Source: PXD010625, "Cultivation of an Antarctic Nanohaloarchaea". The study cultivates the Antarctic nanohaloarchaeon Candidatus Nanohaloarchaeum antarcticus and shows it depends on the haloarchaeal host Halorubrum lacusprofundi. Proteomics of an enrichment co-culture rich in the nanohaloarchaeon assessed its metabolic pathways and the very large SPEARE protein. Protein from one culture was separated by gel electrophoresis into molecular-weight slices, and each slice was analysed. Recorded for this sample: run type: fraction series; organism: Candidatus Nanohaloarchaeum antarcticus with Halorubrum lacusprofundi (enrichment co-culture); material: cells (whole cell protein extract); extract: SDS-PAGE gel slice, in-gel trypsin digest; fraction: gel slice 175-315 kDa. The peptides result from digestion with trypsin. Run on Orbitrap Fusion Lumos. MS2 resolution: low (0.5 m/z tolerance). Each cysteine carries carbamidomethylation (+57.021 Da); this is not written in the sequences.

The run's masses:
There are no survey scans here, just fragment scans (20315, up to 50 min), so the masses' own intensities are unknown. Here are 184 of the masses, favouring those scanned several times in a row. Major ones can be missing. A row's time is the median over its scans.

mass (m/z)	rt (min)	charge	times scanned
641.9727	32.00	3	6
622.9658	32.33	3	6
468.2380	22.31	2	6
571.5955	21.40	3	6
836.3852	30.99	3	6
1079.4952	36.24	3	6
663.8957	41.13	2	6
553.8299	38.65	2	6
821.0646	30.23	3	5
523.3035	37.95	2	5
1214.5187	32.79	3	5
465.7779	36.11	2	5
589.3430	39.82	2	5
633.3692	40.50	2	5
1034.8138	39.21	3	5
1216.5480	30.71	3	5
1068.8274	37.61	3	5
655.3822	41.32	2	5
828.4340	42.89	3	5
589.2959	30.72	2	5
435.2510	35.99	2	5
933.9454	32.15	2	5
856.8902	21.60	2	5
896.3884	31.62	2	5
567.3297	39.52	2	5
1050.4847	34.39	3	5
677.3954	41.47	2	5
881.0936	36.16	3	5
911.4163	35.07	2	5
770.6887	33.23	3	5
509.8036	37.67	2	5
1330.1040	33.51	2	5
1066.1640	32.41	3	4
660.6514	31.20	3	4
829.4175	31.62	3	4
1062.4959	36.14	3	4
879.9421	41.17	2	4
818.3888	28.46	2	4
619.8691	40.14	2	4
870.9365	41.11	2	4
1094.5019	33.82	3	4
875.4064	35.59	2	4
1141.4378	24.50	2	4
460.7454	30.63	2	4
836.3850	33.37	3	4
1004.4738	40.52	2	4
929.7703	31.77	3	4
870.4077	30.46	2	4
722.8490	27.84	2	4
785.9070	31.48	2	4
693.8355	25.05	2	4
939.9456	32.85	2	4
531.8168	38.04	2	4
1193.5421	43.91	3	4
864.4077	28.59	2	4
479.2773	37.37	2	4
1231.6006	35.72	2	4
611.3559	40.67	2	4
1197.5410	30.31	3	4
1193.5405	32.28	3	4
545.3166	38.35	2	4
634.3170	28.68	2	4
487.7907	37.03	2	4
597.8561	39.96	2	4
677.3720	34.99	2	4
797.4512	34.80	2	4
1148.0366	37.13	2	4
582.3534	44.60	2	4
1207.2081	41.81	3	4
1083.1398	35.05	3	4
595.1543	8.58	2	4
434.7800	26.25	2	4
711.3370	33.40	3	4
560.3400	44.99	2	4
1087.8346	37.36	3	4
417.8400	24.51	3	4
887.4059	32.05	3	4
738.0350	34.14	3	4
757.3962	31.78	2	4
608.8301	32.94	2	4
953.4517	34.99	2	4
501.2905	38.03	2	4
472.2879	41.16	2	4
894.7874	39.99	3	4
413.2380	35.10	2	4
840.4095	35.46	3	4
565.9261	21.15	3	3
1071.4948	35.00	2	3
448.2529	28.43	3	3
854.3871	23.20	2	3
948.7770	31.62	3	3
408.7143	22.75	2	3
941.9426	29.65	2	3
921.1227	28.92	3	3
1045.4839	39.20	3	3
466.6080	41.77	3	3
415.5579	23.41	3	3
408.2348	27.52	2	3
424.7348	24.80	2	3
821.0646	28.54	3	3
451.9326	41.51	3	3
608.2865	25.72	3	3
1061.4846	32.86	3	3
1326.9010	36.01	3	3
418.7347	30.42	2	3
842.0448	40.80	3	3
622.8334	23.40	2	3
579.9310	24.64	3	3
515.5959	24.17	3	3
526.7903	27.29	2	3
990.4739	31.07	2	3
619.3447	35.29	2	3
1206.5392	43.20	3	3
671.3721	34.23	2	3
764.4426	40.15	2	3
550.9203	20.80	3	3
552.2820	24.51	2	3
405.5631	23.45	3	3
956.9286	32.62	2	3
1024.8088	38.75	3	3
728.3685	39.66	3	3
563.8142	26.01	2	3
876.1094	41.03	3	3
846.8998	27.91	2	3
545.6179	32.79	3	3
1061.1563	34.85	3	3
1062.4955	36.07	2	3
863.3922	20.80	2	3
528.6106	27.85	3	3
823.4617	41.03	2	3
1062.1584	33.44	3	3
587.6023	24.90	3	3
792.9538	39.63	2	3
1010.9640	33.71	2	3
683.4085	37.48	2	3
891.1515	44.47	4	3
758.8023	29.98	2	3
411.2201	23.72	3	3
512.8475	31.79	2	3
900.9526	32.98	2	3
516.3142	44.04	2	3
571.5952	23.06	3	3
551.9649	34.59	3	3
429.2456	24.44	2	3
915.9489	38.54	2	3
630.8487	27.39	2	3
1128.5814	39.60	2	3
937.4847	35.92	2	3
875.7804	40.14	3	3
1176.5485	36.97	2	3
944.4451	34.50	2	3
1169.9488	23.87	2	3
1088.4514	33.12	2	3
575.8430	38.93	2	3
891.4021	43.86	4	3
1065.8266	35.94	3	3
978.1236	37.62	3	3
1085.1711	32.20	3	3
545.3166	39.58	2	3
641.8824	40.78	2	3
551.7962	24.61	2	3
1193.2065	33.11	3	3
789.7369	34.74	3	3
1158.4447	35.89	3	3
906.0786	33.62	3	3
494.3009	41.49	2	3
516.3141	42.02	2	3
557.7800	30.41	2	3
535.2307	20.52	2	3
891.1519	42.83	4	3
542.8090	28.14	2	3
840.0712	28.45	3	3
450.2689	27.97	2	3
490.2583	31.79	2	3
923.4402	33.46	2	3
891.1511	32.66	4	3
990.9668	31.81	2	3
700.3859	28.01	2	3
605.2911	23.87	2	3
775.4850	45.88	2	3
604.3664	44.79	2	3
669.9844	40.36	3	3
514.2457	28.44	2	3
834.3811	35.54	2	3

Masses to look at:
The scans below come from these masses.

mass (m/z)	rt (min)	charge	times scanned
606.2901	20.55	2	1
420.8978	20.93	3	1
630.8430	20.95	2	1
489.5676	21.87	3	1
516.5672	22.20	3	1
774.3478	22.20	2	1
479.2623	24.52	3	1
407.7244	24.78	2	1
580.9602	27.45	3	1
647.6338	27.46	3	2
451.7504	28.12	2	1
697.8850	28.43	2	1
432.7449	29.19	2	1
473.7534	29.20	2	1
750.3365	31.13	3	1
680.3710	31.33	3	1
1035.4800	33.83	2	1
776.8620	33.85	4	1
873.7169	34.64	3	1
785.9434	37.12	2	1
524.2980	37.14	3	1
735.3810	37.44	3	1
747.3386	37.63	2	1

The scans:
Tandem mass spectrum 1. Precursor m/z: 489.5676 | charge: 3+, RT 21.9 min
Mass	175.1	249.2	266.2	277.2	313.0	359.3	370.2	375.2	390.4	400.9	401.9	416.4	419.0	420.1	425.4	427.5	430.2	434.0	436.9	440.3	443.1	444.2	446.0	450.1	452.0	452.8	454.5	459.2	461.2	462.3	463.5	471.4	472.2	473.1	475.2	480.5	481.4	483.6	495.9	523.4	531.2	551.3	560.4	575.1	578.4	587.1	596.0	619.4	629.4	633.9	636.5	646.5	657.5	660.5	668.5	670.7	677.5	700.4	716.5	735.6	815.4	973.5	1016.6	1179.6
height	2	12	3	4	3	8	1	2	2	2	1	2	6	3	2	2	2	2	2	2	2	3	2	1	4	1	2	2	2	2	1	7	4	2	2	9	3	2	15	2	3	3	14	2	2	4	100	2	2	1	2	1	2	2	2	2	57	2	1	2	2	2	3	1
Proposed peptide: IYAESADADRAER (99%)
Interpreted peaks: 175.1 y1 | 531.2 y4 | 266.2 y4(2+) | 359.3 y6(2+) | 495.9 y9(2+) | 560.4 y10(2+) | 596.0 y11(2+) | 677.5 y12(2+) | 277.2 b2 | 973.5 y9-17 | 551.3 y10-18(2+) | 459.2 b4-18 | 249.2 a2

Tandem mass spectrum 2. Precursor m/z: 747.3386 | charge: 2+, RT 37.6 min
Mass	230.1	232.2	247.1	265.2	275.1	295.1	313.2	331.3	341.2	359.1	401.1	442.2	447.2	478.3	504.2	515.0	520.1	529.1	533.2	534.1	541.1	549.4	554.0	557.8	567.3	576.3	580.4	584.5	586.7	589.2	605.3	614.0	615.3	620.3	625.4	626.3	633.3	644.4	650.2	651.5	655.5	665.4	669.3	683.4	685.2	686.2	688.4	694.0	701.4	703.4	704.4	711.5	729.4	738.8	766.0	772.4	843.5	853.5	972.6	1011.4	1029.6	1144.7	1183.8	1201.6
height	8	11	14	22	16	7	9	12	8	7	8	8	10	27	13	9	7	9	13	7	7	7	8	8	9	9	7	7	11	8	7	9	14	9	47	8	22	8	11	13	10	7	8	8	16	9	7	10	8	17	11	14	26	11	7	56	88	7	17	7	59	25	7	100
Proposed peptide: EYGDGEAFFFVGR (99%)
Interpreted peaks: 232.2 y2 | 331.3 y3 | 478.3 y4 | 625.4 y5 | 772.4 y6 | 843.5 y7 | 972.6 y8 | 1029.6 y9 | 1144.7 y10 | 1201.6 y11 | 313.2 y3-18 | 275.1 b2-18 | 447.2 b4-18 | 504.2 b5-18 | 633.3 b6-18 | 265.2 a2 | 626.3 y5 isotope

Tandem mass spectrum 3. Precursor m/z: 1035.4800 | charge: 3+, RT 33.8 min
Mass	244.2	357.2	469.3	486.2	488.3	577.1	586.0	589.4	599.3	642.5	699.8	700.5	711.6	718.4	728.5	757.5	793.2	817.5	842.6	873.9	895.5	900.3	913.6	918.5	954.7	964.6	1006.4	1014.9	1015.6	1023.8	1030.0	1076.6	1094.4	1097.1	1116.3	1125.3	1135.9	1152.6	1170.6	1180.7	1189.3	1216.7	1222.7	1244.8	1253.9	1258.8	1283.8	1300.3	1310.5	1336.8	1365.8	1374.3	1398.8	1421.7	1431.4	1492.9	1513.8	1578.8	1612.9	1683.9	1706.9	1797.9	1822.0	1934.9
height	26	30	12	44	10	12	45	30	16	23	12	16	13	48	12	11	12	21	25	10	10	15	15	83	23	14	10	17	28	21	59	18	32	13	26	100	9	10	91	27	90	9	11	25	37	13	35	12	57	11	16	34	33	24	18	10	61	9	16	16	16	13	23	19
Proposed peptide: NELELEKGYTEDAVDDLHDTVETAQNR (99%)
Interpreted peaks: 488.3 y4 | 589.4 y5 | 718.4 y6 | 817.5 y7 | 918.5 y8 | 1170.6 y10 | 586.0 y10(2+) | 1283.8 y11 | 642.5 y11(2+) | 1398.8 y12 | 1513.8 y13 | 757.5 y13(2+) | 1612.9 y14 | 1683.9 y15 | 842.6 y15(2+) | 900.3 y16(2+) | 964.6 y17(2+) | 1014.9 y18(2+) | 1125.3 y20(2+) | 1189.3 y21(2+) | 793.2 y21(3+) | 1253.9 y22(2+) | 1310.5 y23(2+) | 1431.4 y25(2+) | 954.7 y25(3+) | 244.2 b2 | 357.2 b3 | 486.2 b4 | 599.3 b5 | 728.5 b6 | 913.6 b8 | 1076.6 b9 | 1421.7 b12 | 711.6 b12(2+) | 1492.9 b13 | 1706.9 b15 | 1822.0 b16 | 1934.9 b17 | 1094.4 b19(2+) | 1258.8 b22(2+) | 1152.6 y10-18 | 1116.3 y20-18(2+) | 1244.8 y22-18(2+) | 1365.8 y24-18(2+) | 469.3 b4-17 | 895.5 b8-18 | 1300.3 b23-18(2+) | 700.5 y6-18 or a6

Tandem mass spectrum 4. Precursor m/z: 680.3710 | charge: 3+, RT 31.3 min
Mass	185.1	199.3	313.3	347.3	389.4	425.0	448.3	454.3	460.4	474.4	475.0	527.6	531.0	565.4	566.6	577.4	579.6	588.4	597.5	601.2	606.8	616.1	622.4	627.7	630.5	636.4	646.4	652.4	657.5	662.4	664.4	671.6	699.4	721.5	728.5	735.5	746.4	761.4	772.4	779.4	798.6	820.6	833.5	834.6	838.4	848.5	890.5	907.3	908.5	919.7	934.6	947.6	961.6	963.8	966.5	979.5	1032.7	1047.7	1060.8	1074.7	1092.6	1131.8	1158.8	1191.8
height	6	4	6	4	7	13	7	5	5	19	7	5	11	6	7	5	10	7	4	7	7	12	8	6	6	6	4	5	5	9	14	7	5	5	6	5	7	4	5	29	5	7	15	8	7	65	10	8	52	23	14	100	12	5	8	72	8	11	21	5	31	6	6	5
Proposed peptide: ILARPEPAVLAEDSETLSK (99%)
Interpreted peaks: 347.3 y3 | 448.3 y4 | 577.4 y5 | 664.4 y6 | 779.4 y7 | 908.5 y8 | 979.5 y9 | 1092.6 y10 | 1191.8 y11 | 963.8 y18(2+) | 454.3 b4 | 389.4 b7(2+) | 848.5 b8 | 425.0 b8(2+) | 947.6 b9 | 474.4 b9(2+) | 1060.8 b10 | 531.0 b10(2+) | 1131.8 b11 | 566.6 b11(2+) | 646.4 y6-18 | 761.4 y7-18 | 890.5 y8-18 | 662.4 b6-18 | 199.3 a2 | 652.4 a6 | 820.6 a8

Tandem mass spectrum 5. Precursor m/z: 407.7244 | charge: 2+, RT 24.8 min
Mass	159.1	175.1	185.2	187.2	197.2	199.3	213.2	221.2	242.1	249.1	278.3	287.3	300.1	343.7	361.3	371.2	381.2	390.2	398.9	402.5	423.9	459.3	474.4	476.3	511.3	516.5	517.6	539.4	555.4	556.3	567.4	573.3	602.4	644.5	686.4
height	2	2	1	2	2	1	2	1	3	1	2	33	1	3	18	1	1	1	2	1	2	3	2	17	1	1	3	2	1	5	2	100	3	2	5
Proposed peptide: GALPDSVR (95%)
Interpreted peaks: 175.1 y1 | 361.3 y3 | 476.3 y4 | 573.3 y5 | 287.3 y5(2+) | 686.4 y6 | 343.7 y6(2+) | 242.1 b3 | 459.3 y4-17 | 556.3 y5-17 | 398.9 p-18(2+)

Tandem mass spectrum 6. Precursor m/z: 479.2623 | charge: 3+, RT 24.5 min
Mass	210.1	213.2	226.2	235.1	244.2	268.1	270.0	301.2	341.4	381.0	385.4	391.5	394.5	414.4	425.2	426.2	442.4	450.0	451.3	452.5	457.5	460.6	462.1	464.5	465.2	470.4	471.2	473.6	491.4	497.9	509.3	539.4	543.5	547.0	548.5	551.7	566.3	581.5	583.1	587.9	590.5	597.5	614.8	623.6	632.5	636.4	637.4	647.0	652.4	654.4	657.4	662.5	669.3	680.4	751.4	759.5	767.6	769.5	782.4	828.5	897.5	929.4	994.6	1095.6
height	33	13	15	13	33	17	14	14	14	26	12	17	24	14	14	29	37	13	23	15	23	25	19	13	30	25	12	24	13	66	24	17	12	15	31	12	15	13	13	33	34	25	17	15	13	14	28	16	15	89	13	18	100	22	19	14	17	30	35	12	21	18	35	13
Proposed peptide: unknown

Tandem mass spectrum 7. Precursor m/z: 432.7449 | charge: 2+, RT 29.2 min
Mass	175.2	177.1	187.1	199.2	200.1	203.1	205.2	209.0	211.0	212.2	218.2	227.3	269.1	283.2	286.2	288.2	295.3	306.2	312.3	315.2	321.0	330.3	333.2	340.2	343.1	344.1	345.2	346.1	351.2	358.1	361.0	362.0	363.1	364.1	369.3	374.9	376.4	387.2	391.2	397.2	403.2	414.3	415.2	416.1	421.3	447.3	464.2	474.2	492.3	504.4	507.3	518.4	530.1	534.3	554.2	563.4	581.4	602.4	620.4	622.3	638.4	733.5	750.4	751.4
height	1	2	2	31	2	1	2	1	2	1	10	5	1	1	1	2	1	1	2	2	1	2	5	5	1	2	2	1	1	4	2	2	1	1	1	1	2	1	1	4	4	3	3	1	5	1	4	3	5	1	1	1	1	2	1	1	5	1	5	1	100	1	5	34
Proposed peptide: IIGFTDAK (85%)
Interpreted peaks: 218.2 y2 | 333.2 y3 | 581.4 y5 | 638.4 y6 | 751.4 y7 | 227.3 b2 | 315.2 y3-18 | 620.4 y6-18 | 199.2 a2

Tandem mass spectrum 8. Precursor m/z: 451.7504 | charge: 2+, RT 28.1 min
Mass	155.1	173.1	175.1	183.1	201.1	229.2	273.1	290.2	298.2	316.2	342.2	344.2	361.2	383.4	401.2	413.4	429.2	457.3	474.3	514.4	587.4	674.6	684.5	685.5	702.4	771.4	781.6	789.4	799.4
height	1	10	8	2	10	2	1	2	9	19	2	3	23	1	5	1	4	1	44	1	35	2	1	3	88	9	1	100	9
Proposed peptide: LSDLIADR (99%)
Interpreted peaks: 175.1 y1 | 290.2 y2 | 361.2 y3 | 474.3 y4 | 587.4 y5 | 702.4 y6 | 789.4 y7 | 201.1 b2 | 316.2 b3 | 429.2 b4 | 344.2 y3-17 | 685.5 y6-17 | 771.4 y7-18 | 183.1 b2-18 | 298.2 b3-18 | 173.1 a2 | 401.2 a4

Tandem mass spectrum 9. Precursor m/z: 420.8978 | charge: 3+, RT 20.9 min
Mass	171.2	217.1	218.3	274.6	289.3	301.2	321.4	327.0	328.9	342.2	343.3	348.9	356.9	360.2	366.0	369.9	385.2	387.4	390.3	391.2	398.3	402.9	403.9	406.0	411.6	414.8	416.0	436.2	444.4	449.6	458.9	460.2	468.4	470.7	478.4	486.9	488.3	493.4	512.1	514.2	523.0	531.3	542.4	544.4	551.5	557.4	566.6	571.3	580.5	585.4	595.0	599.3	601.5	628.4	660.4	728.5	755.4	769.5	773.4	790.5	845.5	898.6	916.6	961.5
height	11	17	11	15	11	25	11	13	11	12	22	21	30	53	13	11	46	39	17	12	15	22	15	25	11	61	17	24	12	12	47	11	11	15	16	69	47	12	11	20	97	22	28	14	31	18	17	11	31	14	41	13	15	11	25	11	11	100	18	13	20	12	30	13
Proposed peptide: TDKADELKAAAK (99%)
Interpreted peaks: 289.3 y3 | 360.2 y4 | 488.3 y5 | 601.5 y6 | 366.0 y7(2+) | 845.5 y8 | 916.6 y9 | 458.9 y9(2+) | 523.0 y10(2+) | 580.5 y11(2+) | 217.1 b2 | 531.3 b5 | 660.4 b6 | 773.4 b7 | 486.9 b9(2+) | 342.2 y4-18 | 755.4 b7-18 | 301.2 y6(2+) or b8(3+) | 387.4 b7(2+) or y11(3+)

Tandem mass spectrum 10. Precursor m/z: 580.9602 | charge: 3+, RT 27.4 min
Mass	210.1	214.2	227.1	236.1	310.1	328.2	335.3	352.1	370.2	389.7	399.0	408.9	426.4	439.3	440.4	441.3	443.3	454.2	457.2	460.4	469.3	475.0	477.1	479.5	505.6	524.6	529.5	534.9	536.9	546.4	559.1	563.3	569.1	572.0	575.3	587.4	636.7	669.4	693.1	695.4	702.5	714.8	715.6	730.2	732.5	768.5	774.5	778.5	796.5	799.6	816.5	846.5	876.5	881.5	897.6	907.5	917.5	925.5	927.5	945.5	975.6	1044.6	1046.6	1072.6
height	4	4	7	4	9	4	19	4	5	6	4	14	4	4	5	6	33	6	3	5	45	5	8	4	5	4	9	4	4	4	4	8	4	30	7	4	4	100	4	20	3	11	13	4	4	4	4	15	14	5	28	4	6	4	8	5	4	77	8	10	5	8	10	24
Proposed peptide: RAAAVPETEFPEPGNR (99%)
Interpreted peaks: 443.3 y4 | 669.4 y6 | 335.3 y6(2+) | 816.5 y7 | 408.9 y7(2+) | 945.5 y8 | 1046.6 y9 | 370.2 b4 | 469.3 b5 | 695.4 b7 | 796.5 b8 | 399.0 b8(2+) | 925.5 b9 | 1072.6 b10 | 536.9 b10(2+) | 328.2 y3-18 | 927.5 y8-18 | 778.5 b8-18 | 907.5 b9-18

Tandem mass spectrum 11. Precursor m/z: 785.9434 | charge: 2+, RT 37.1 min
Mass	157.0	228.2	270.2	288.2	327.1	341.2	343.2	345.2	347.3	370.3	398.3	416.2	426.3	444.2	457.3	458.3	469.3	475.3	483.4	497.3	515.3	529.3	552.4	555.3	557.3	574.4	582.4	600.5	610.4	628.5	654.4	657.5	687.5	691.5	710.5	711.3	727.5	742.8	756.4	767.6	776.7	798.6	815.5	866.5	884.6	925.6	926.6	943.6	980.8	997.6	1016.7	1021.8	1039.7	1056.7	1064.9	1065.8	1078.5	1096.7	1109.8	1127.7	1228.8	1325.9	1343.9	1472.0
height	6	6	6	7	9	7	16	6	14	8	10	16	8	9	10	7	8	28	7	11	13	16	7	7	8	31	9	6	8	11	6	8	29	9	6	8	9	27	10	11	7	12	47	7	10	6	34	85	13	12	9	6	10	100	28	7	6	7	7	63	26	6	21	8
Proposed peptide: VGADTALQQIVQTVK (99%)
Interpreted peaks: 347.3 y3 | 475.3 y4 | 574.4 y5 | 687.5 y6 | 815.5 y7 | 943.6 y8 | 1056.7 y9 | 1127.7 y10 | 1228.8 y11 | 1343.9 y12 | 1472.0 y14 | 157.0 b2 | 343.2 b4 | 444.2 b5 | 515.3 b6 | 628.5 b7 | 756.4 b8 | 884.6 b9 | 997.6 b10 | 1096.7 b11 | 457.3 y4-18 | 557.3 y5-17 | 798.6 y7-17 | 925.6 y8-18 | 926.6 y8-17 | 1039.7 y9-17 | 1109.8 y10-18 | 555.3 y10-18(2+) | 727.5 y14-18(2+) | 426.3 b5-18 | 497.3 b6-18 | 610.4 b7-18 | 866.5 b9-18 | 416.2 a5

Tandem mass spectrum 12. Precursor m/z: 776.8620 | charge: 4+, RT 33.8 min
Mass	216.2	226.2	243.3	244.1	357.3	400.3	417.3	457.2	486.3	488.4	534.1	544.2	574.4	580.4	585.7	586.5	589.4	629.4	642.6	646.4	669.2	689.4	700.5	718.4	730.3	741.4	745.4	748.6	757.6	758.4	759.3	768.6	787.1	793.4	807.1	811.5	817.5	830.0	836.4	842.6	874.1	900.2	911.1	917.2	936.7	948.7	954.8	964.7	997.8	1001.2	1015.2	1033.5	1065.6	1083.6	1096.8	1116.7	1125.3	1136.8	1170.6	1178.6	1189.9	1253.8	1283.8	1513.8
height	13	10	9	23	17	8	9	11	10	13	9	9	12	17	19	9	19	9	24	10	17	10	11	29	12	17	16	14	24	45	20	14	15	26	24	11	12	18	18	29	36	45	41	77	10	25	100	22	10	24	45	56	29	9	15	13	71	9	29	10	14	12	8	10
The same neutral mass as scan 3, in a different charge state and at about the same time. Shared peaks include scan 3's y15(2+), y16(2+), y17(2+), y18(2+), y20(2+), y21(3+), y22(2+) and y25(3+).
Proposed peptide: NELELEKGYTEDAVDDLHDTVETAQNR (99%)
Interpreted peaks: 417.3 y3 | 488.4 y4 | 589.4 y5 | 718.4 y6 | 817.5 y7 | 1033.5 y9 | 1170.6 y10 | 1283.8 y11 | 642.6 y11(2+) | 1513.8 y13 | 757.6 y13(2+) | 807.1 y14(2+) | 842.6 y15(2+) | 900.2 y16(2+) | 964.7 y17(2+) | 1015.2 y18(2+) | 1096.8 y19(2+) | 1125.3 y20(2+) | 793.4 y21(3+) | 1253.8 y22(2+) | 836.4 y22(3+) | 874.1 y23(3+) | 917.2 y24(3+) | 954.8 y25(3+) | 997.8 y26(3+) | 244.1 b2 | 357.3 b3 | 486.3 b4 | 457.2 b8(2+) | 400.3 y3-17 | 748.6 y13-18(2+) | 226.2 b2-18 | 216.2 a2

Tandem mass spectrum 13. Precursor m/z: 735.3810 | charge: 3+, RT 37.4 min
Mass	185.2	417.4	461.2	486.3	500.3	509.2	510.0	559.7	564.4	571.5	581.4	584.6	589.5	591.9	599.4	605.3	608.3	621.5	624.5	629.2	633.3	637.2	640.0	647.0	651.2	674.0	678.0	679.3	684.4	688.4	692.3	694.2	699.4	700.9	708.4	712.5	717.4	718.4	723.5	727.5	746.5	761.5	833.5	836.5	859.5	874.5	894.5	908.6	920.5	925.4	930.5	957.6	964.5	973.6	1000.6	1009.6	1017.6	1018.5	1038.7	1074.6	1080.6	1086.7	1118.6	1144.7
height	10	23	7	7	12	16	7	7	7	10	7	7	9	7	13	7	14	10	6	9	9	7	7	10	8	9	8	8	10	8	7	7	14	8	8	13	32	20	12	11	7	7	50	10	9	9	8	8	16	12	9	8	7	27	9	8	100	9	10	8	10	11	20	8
Proposed peptide: IVGDDVIFNITPSPGASTCLK (99%)
Interpreted peaks: 608.3 y5 | 679.3 y6 | 833.5 y8 | 417.4 y8(2+) | 920.5 y9 | 1017.6 y10 | 1118.6 y11 | 500.3 b5 | 599.4 b6 | 712.5 b7 | 859.5 b8 | 973.6 b9 | 1086.7 b10 | 581.4 b6-18 | 185.2 a2 | 684.4 a7 | 1018.5 y10 isotope

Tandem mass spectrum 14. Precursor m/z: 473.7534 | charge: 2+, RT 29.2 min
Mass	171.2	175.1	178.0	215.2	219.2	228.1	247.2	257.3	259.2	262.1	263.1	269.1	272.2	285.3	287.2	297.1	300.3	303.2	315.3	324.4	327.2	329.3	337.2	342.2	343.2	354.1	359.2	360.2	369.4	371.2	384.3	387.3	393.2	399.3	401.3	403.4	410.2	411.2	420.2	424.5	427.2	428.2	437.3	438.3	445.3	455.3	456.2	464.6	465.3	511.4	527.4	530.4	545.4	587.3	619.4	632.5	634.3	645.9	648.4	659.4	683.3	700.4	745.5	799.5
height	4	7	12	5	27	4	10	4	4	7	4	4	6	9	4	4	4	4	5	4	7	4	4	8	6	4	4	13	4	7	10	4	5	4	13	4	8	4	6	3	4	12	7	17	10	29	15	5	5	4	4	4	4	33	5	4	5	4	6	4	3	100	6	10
Proposed peptide: FVLGEPER (98%)
Interpreted peaks: 175.1 y1 | 401.3 y3 | 530.4 y4 | 587.3 y5 | 700.4 y6 | 799.5 y7 | 247.2 b2 | 360.2 b3 | 287.2 y2-17 | 384.3 y3-17 | 285.3 y5-18(2+) | 683.3 y6-17 | 342.2 b3-18 | 399.3 b4-18 | 219.2 a2

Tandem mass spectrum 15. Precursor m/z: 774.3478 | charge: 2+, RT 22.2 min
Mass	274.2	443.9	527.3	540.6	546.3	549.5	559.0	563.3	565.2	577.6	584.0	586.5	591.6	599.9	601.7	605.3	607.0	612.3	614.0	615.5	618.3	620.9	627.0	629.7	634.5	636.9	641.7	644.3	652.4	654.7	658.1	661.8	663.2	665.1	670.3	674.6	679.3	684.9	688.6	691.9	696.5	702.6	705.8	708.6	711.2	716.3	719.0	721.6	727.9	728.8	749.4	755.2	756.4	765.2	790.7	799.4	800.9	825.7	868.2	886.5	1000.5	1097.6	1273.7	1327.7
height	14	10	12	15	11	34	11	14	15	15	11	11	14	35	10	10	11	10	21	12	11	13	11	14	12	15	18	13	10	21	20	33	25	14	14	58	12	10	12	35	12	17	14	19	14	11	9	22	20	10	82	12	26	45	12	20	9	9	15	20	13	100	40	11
Proposed peptide: GYETPNHPYQGER (99%)
Interpreted peaks: 652.4 y5 | 749.4 y6 | 886.5 y7 | 443.9 y7(2+) | 1000.5 y8 | 1097.6 y9 | 549.5 y9(2+) | 599.9 y10(2+) | 1327.7 y11 | 799.4 b7 | 644.3 b6-18 | 765.2 p-18(2+)

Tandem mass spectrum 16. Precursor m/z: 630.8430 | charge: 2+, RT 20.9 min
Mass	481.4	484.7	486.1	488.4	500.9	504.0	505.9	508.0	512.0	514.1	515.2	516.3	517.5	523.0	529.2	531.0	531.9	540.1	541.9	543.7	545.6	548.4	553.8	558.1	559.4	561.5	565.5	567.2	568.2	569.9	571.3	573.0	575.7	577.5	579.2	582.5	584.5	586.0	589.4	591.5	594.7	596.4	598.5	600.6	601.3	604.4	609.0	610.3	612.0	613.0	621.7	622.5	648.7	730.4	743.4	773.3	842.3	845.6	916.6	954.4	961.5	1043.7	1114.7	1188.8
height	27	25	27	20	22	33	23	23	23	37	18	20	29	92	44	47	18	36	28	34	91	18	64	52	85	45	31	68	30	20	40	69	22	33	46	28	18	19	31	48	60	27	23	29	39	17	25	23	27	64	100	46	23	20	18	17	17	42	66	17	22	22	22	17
Same neutral mass as scan 9, at another charge and at about the same time. The peaks in common include that scan's b7, y5, y6, y8, y9 and y10(2+).
Proposed peptide: TDKADELKAAAK (99%)
Interpreted peaks: 488.4 y5 | 601.3 y6 | 730.4 y7 | 845.6 y8 | 916.6 y9 | 523.0 y10(2+) | 773.3 b7 | 1043.7 b10 | 1114.7 b11 | 954.4 b9-18 | 621.7 p-18(2+)

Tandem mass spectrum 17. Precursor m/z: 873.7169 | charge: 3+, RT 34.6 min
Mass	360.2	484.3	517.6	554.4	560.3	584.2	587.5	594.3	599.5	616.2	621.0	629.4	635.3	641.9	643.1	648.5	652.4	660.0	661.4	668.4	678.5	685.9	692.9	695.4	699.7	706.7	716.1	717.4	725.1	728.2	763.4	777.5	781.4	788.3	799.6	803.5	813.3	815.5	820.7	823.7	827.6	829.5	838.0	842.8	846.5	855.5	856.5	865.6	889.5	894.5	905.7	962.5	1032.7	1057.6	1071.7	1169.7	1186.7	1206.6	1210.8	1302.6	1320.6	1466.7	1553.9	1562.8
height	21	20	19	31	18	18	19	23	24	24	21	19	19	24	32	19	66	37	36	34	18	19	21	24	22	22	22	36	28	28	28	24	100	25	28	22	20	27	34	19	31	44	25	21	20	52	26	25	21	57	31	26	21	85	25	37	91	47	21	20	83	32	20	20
Proposed peptide: IPEGEDFTSDDNIEYLEYEGQR (90%)
Interpreted peaks: 360.2 y3 | 652.4 y5 | 781.4 y6 | 894.5 y7 | 1057.6 y8 | 1186.7 y9 | 788.3 b7 | 889.5 b8 | 1206.6 b11 | 1320.6 b12 | 717.4 b13(2+) | 1562.8 b14 | 635.3 y5-17 | 763.4 y6-18 | 1302.6 b12-18

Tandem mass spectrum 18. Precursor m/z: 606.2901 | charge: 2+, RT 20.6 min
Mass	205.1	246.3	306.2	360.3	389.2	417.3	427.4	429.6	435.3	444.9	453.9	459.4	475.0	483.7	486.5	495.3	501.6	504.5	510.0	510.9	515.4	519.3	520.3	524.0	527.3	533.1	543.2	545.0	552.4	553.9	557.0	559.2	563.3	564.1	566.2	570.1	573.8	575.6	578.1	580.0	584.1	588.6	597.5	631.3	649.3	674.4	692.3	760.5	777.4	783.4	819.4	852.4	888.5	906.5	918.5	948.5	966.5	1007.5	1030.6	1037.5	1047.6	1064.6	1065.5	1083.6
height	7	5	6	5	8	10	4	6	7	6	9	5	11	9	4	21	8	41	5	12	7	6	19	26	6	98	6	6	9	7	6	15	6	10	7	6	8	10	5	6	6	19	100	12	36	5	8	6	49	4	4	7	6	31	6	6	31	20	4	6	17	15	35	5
Proposed peptide: FGTEKECNVK (99%)
Interpreted peaks: 246.3 y2 | 360.3 y3 | 520.3 y4 | 649.3 y5 | 777.4 y6 | 389.2 y6(2+) | 906.5 y7 | 453.9 y7(2+) | 1007.5 y8 | 504.5 y8(2+) | 1064.6 y9 | 205.1 b2 | 306.2 b3 | 435.3 b4 | 563.3 b5 | 692.3 b6 | 852.4 b7 | 966.5 b8 | 483.7 b8(2+) | 1065.5 b9 | 631.3 y5-18 | 888.5 y7-18 | 495.3 y8-18(2+) | 524.0 y9-18(2+) | 417.3 b4-18 | 674.4 b6-18 | 948.5 b8-18 | 1037.5 a9 | 533.1 y9(2+) or b9(2+) | 1047.6 b9-18 or y9-17 | 597.5 p-18(2+)

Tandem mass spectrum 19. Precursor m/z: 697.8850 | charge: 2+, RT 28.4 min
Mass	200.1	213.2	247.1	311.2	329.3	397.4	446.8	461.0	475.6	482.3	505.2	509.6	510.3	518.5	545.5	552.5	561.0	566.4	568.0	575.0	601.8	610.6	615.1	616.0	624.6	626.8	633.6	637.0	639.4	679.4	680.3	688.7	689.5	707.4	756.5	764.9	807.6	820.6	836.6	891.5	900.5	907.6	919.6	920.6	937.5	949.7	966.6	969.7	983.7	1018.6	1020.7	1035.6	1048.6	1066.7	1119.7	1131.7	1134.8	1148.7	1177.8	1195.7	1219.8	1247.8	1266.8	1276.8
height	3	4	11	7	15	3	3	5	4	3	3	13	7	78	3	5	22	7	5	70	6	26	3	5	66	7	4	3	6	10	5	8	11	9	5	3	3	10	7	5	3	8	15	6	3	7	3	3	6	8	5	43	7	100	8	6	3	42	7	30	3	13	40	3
Proposed peptide: KAEPGRPAIDIVE (99%)
Interpreted peaks: 247.1 y2 | 756.5 y7 | 969.7 y9 | 1066.7 y10 | 1195.7 y11 | 1266.8 y12 | 200.1 b2 | 329.3 b3 | 639.4 b6 | 807.6 b8 | 920.6 b9 | 1035.6 b10 | 518.5 b10(2+) | 1148.7 b11 | 575.0 b11(2+) | 1247.8 b12 | 624.6 b12(2+) | 1048.6 y10-18 | 1177.8 y11-18 | 311.2 b3-18 | 1018.6 b10-17 | 509.6 b10-18(2+) | 1131.7 b11-17 | 1219.8 a12

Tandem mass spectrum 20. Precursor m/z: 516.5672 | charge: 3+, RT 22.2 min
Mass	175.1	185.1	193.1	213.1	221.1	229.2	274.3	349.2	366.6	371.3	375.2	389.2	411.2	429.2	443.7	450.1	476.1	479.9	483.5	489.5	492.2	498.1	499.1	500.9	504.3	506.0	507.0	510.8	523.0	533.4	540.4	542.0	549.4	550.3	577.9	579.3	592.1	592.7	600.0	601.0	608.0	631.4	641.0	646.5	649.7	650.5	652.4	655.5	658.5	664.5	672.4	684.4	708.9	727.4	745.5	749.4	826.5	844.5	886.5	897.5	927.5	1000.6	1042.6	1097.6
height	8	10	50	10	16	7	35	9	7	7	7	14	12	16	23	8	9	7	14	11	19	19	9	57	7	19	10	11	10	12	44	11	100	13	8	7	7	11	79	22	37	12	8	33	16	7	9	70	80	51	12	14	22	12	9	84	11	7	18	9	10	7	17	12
Same neutral mass as scan 15, at another charge and at about the same time. Shared peaks include that scan's y5, y6, y7, y7(2+), y8, y9, y9(2+) and y10(2+).
Proposed peptide: GYETPNHPYQGER (99%)
Interpreted peaks: 175.1 y1 | 489.5 y4 | 652.4 y5 | 749.4 y6 | 375.2 y6(2+) | 886.5 y7 | 443.7 y7(2+) | 1000.6 y8 | 500.9 y8(2+) | 1097.6 y9 | 549.4 y9(2+) | 600.0 y10(2+) | 664.5 y11(2+) | 221.1 b2 | 193.1 a2 | 510.8 p-18(3+)

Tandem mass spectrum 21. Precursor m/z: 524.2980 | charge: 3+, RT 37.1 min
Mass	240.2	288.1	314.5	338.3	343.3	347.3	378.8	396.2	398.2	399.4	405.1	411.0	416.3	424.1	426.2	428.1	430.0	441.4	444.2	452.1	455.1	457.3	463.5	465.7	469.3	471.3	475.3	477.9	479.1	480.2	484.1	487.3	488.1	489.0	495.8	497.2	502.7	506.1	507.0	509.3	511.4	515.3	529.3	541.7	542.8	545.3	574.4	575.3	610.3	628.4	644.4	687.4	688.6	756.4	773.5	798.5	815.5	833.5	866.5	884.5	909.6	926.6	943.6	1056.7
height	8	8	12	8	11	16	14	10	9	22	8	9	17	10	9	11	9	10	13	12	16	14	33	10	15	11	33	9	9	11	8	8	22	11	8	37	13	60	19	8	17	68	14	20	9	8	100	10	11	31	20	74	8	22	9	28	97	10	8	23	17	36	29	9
The same neutral mass as scan 11, at another charge and at about the same time. Shared peaks include scan 11's b9, y3, y4, y5, y6, y7, y8 and y9.
Proposed peptide: VGADTALQQIVQTVK (99%)
Interpreted peaks: 347.3 y3 | 475.3 y4 | 574.4 y5 | 288.1 y5(2+) | 687.4 y6 | 815.5 y7 | 943.6 y8 | 1056.7 y9 | 343.3 b4 | 444.2 b5 | 515.3 b6 | 628.4 b7 | 756.4 b8 | 378.8 b8(2+) | 884.5 b9 | 457.3 y4-18 | 798.5 y7-17 | 926.6 y8-17 | 463.5 y8-18(2+) | 497.2 b6-18 | 866.5 b9-18 | 487.3 a6 | 575.3 y5 isotope | 688.6 y6 isotope

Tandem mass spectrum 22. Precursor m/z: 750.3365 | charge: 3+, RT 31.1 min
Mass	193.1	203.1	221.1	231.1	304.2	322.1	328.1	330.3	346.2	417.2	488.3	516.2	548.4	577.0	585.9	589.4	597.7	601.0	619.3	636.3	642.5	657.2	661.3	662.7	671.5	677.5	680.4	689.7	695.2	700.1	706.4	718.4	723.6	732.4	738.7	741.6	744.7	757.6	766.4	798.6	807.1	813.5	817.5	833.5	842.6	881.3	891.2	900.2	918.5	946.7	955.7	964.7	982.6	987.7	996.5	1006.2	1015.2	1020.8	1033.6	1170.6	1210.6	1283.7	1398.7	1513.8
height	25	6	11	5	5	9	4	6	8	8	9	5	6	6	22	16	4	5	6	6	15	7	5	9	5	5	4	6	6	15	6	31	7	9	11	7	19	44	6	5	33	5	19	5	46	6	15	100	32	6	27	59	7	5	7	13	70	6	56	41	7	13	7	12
Compared with scan 3, the neutral mass is about 855.43 Da lighter. The peaks in common include that scan's y11(2+), y12, y13, y13(2+), y15(2+), y16(2+), y17(2+) and y18(2+). Shifted by that mass: scan 3's b9 to 221.1 (b2 here).
Proposed peptide: GYTEDAVDDLHDTVETAQNR (99%)
Interpreted peaks: 417.2 y3 | 488.3 y4 | 589.4 y5 | 718.4 y6 | 817.5 y7 | 918.5 y8 | 1033.6 y9 | 1170.6 y10 | 585.9 y10(2+) | 1283.7 y11 | 642.5 y11(2+) | 1398.7 y12 | 700.1 y12(2+) | 1513.8 y13 | 757.6 y13(2+) | 807.1 y14(2+) | 842.6 y15(2+) | 900.2 y16(2+) | 964.7 y17(2+) | 1015.2 y18(2+) | 221.1 b2 | 322.1 b3 | 766.4 b14(2+) | 577.0 y10-18(2+) | 891.2 y16-18(2+) | 955.7 y17-18(2+) | 1006.2 y18-18(2+) | 203.1 b2-18 | 304.2 b3-18 | 548.4 b5-18 | 619.3 b6-18 | 193.1 a2 | 744.7 p-18(3+)

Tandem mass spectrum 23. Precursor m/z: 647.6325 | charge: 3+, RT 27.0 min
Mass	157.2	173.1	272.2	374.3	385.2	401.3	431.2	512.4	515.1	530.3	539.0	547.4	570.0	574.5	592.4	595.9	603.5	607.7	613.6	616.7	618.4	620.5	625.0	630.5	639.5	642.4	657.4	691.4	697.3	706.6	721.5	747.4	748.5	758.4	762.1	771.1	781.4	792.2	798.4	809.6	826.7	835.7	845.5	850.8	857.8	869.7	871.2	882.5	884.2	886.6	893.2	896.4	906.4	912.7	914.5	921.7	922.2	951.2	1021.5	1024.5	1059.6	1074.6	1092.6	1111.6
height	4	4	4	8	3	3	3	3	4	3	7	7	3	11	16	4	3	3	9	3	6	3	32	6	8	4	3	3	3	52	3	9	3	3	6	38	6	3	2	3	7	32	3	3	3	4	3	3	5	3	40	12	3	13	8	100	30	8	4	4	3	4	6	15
Proposed peptide: VN(deam)GEEYTATLDASERER (95%)
Interpreted peaks: 747.4 y6 | 374.3 y6(2+) | 539.0 y9(2+) | 574.5 y10(2+) | 625.0 y11(2+) | 706.6 y12(2+) | 771.1 y13(2+) | 835.7 y14(2+) | 921.7 y16(2+) | 272.2 b3 | 401.3 b4 | 912.7 y16-18(2+) | 748.5 y6 isotope

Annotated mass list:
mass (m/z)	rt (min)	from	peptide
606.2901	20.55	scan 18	FGTEKECNVK
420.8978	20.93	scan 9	TDKADELKAAAK
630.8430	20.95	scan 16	TDKADELKAAAK
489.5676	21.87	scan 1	IYAESADADRAER
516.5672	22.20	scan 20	GYETPNHPYQGER
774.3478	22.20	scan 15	GYETPNHPYQGER
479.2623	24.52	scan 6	unknown
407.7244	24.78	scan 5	GALPDSVR
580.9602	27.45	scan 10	RAAAVPETEFPEPGNR
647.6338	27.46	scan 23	VN(deam)GEEYTATLDASERER
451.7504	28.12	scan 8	LSDLIADR
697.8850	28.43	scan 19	KAEPGRPAIDIVE
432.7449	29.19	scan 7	IIGFTDAK
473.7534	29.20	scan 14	FVLGEPER
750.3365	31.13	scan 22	GYTEDAVDDLHDTVETAQNR
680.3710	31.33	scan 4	ILARPEPAVLAEDSETLSK
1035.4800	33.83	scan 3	NELELEKGYTEDAVDDLHDTVETAQNR
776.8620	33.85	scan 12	NELELEKGYTEDAVDDLHDTVETAQNR
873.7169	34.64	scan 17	IPEGEDFTSDDNIEYLEYEGQR
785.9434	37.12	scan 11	VGADTALQQIVQTVK
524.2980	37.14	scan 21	VGADTALQQIVQTVK
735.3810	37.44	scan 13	IVGDDVIFNITPSPGASTCLK
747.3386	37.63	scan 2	EYGDGEAFFFVGR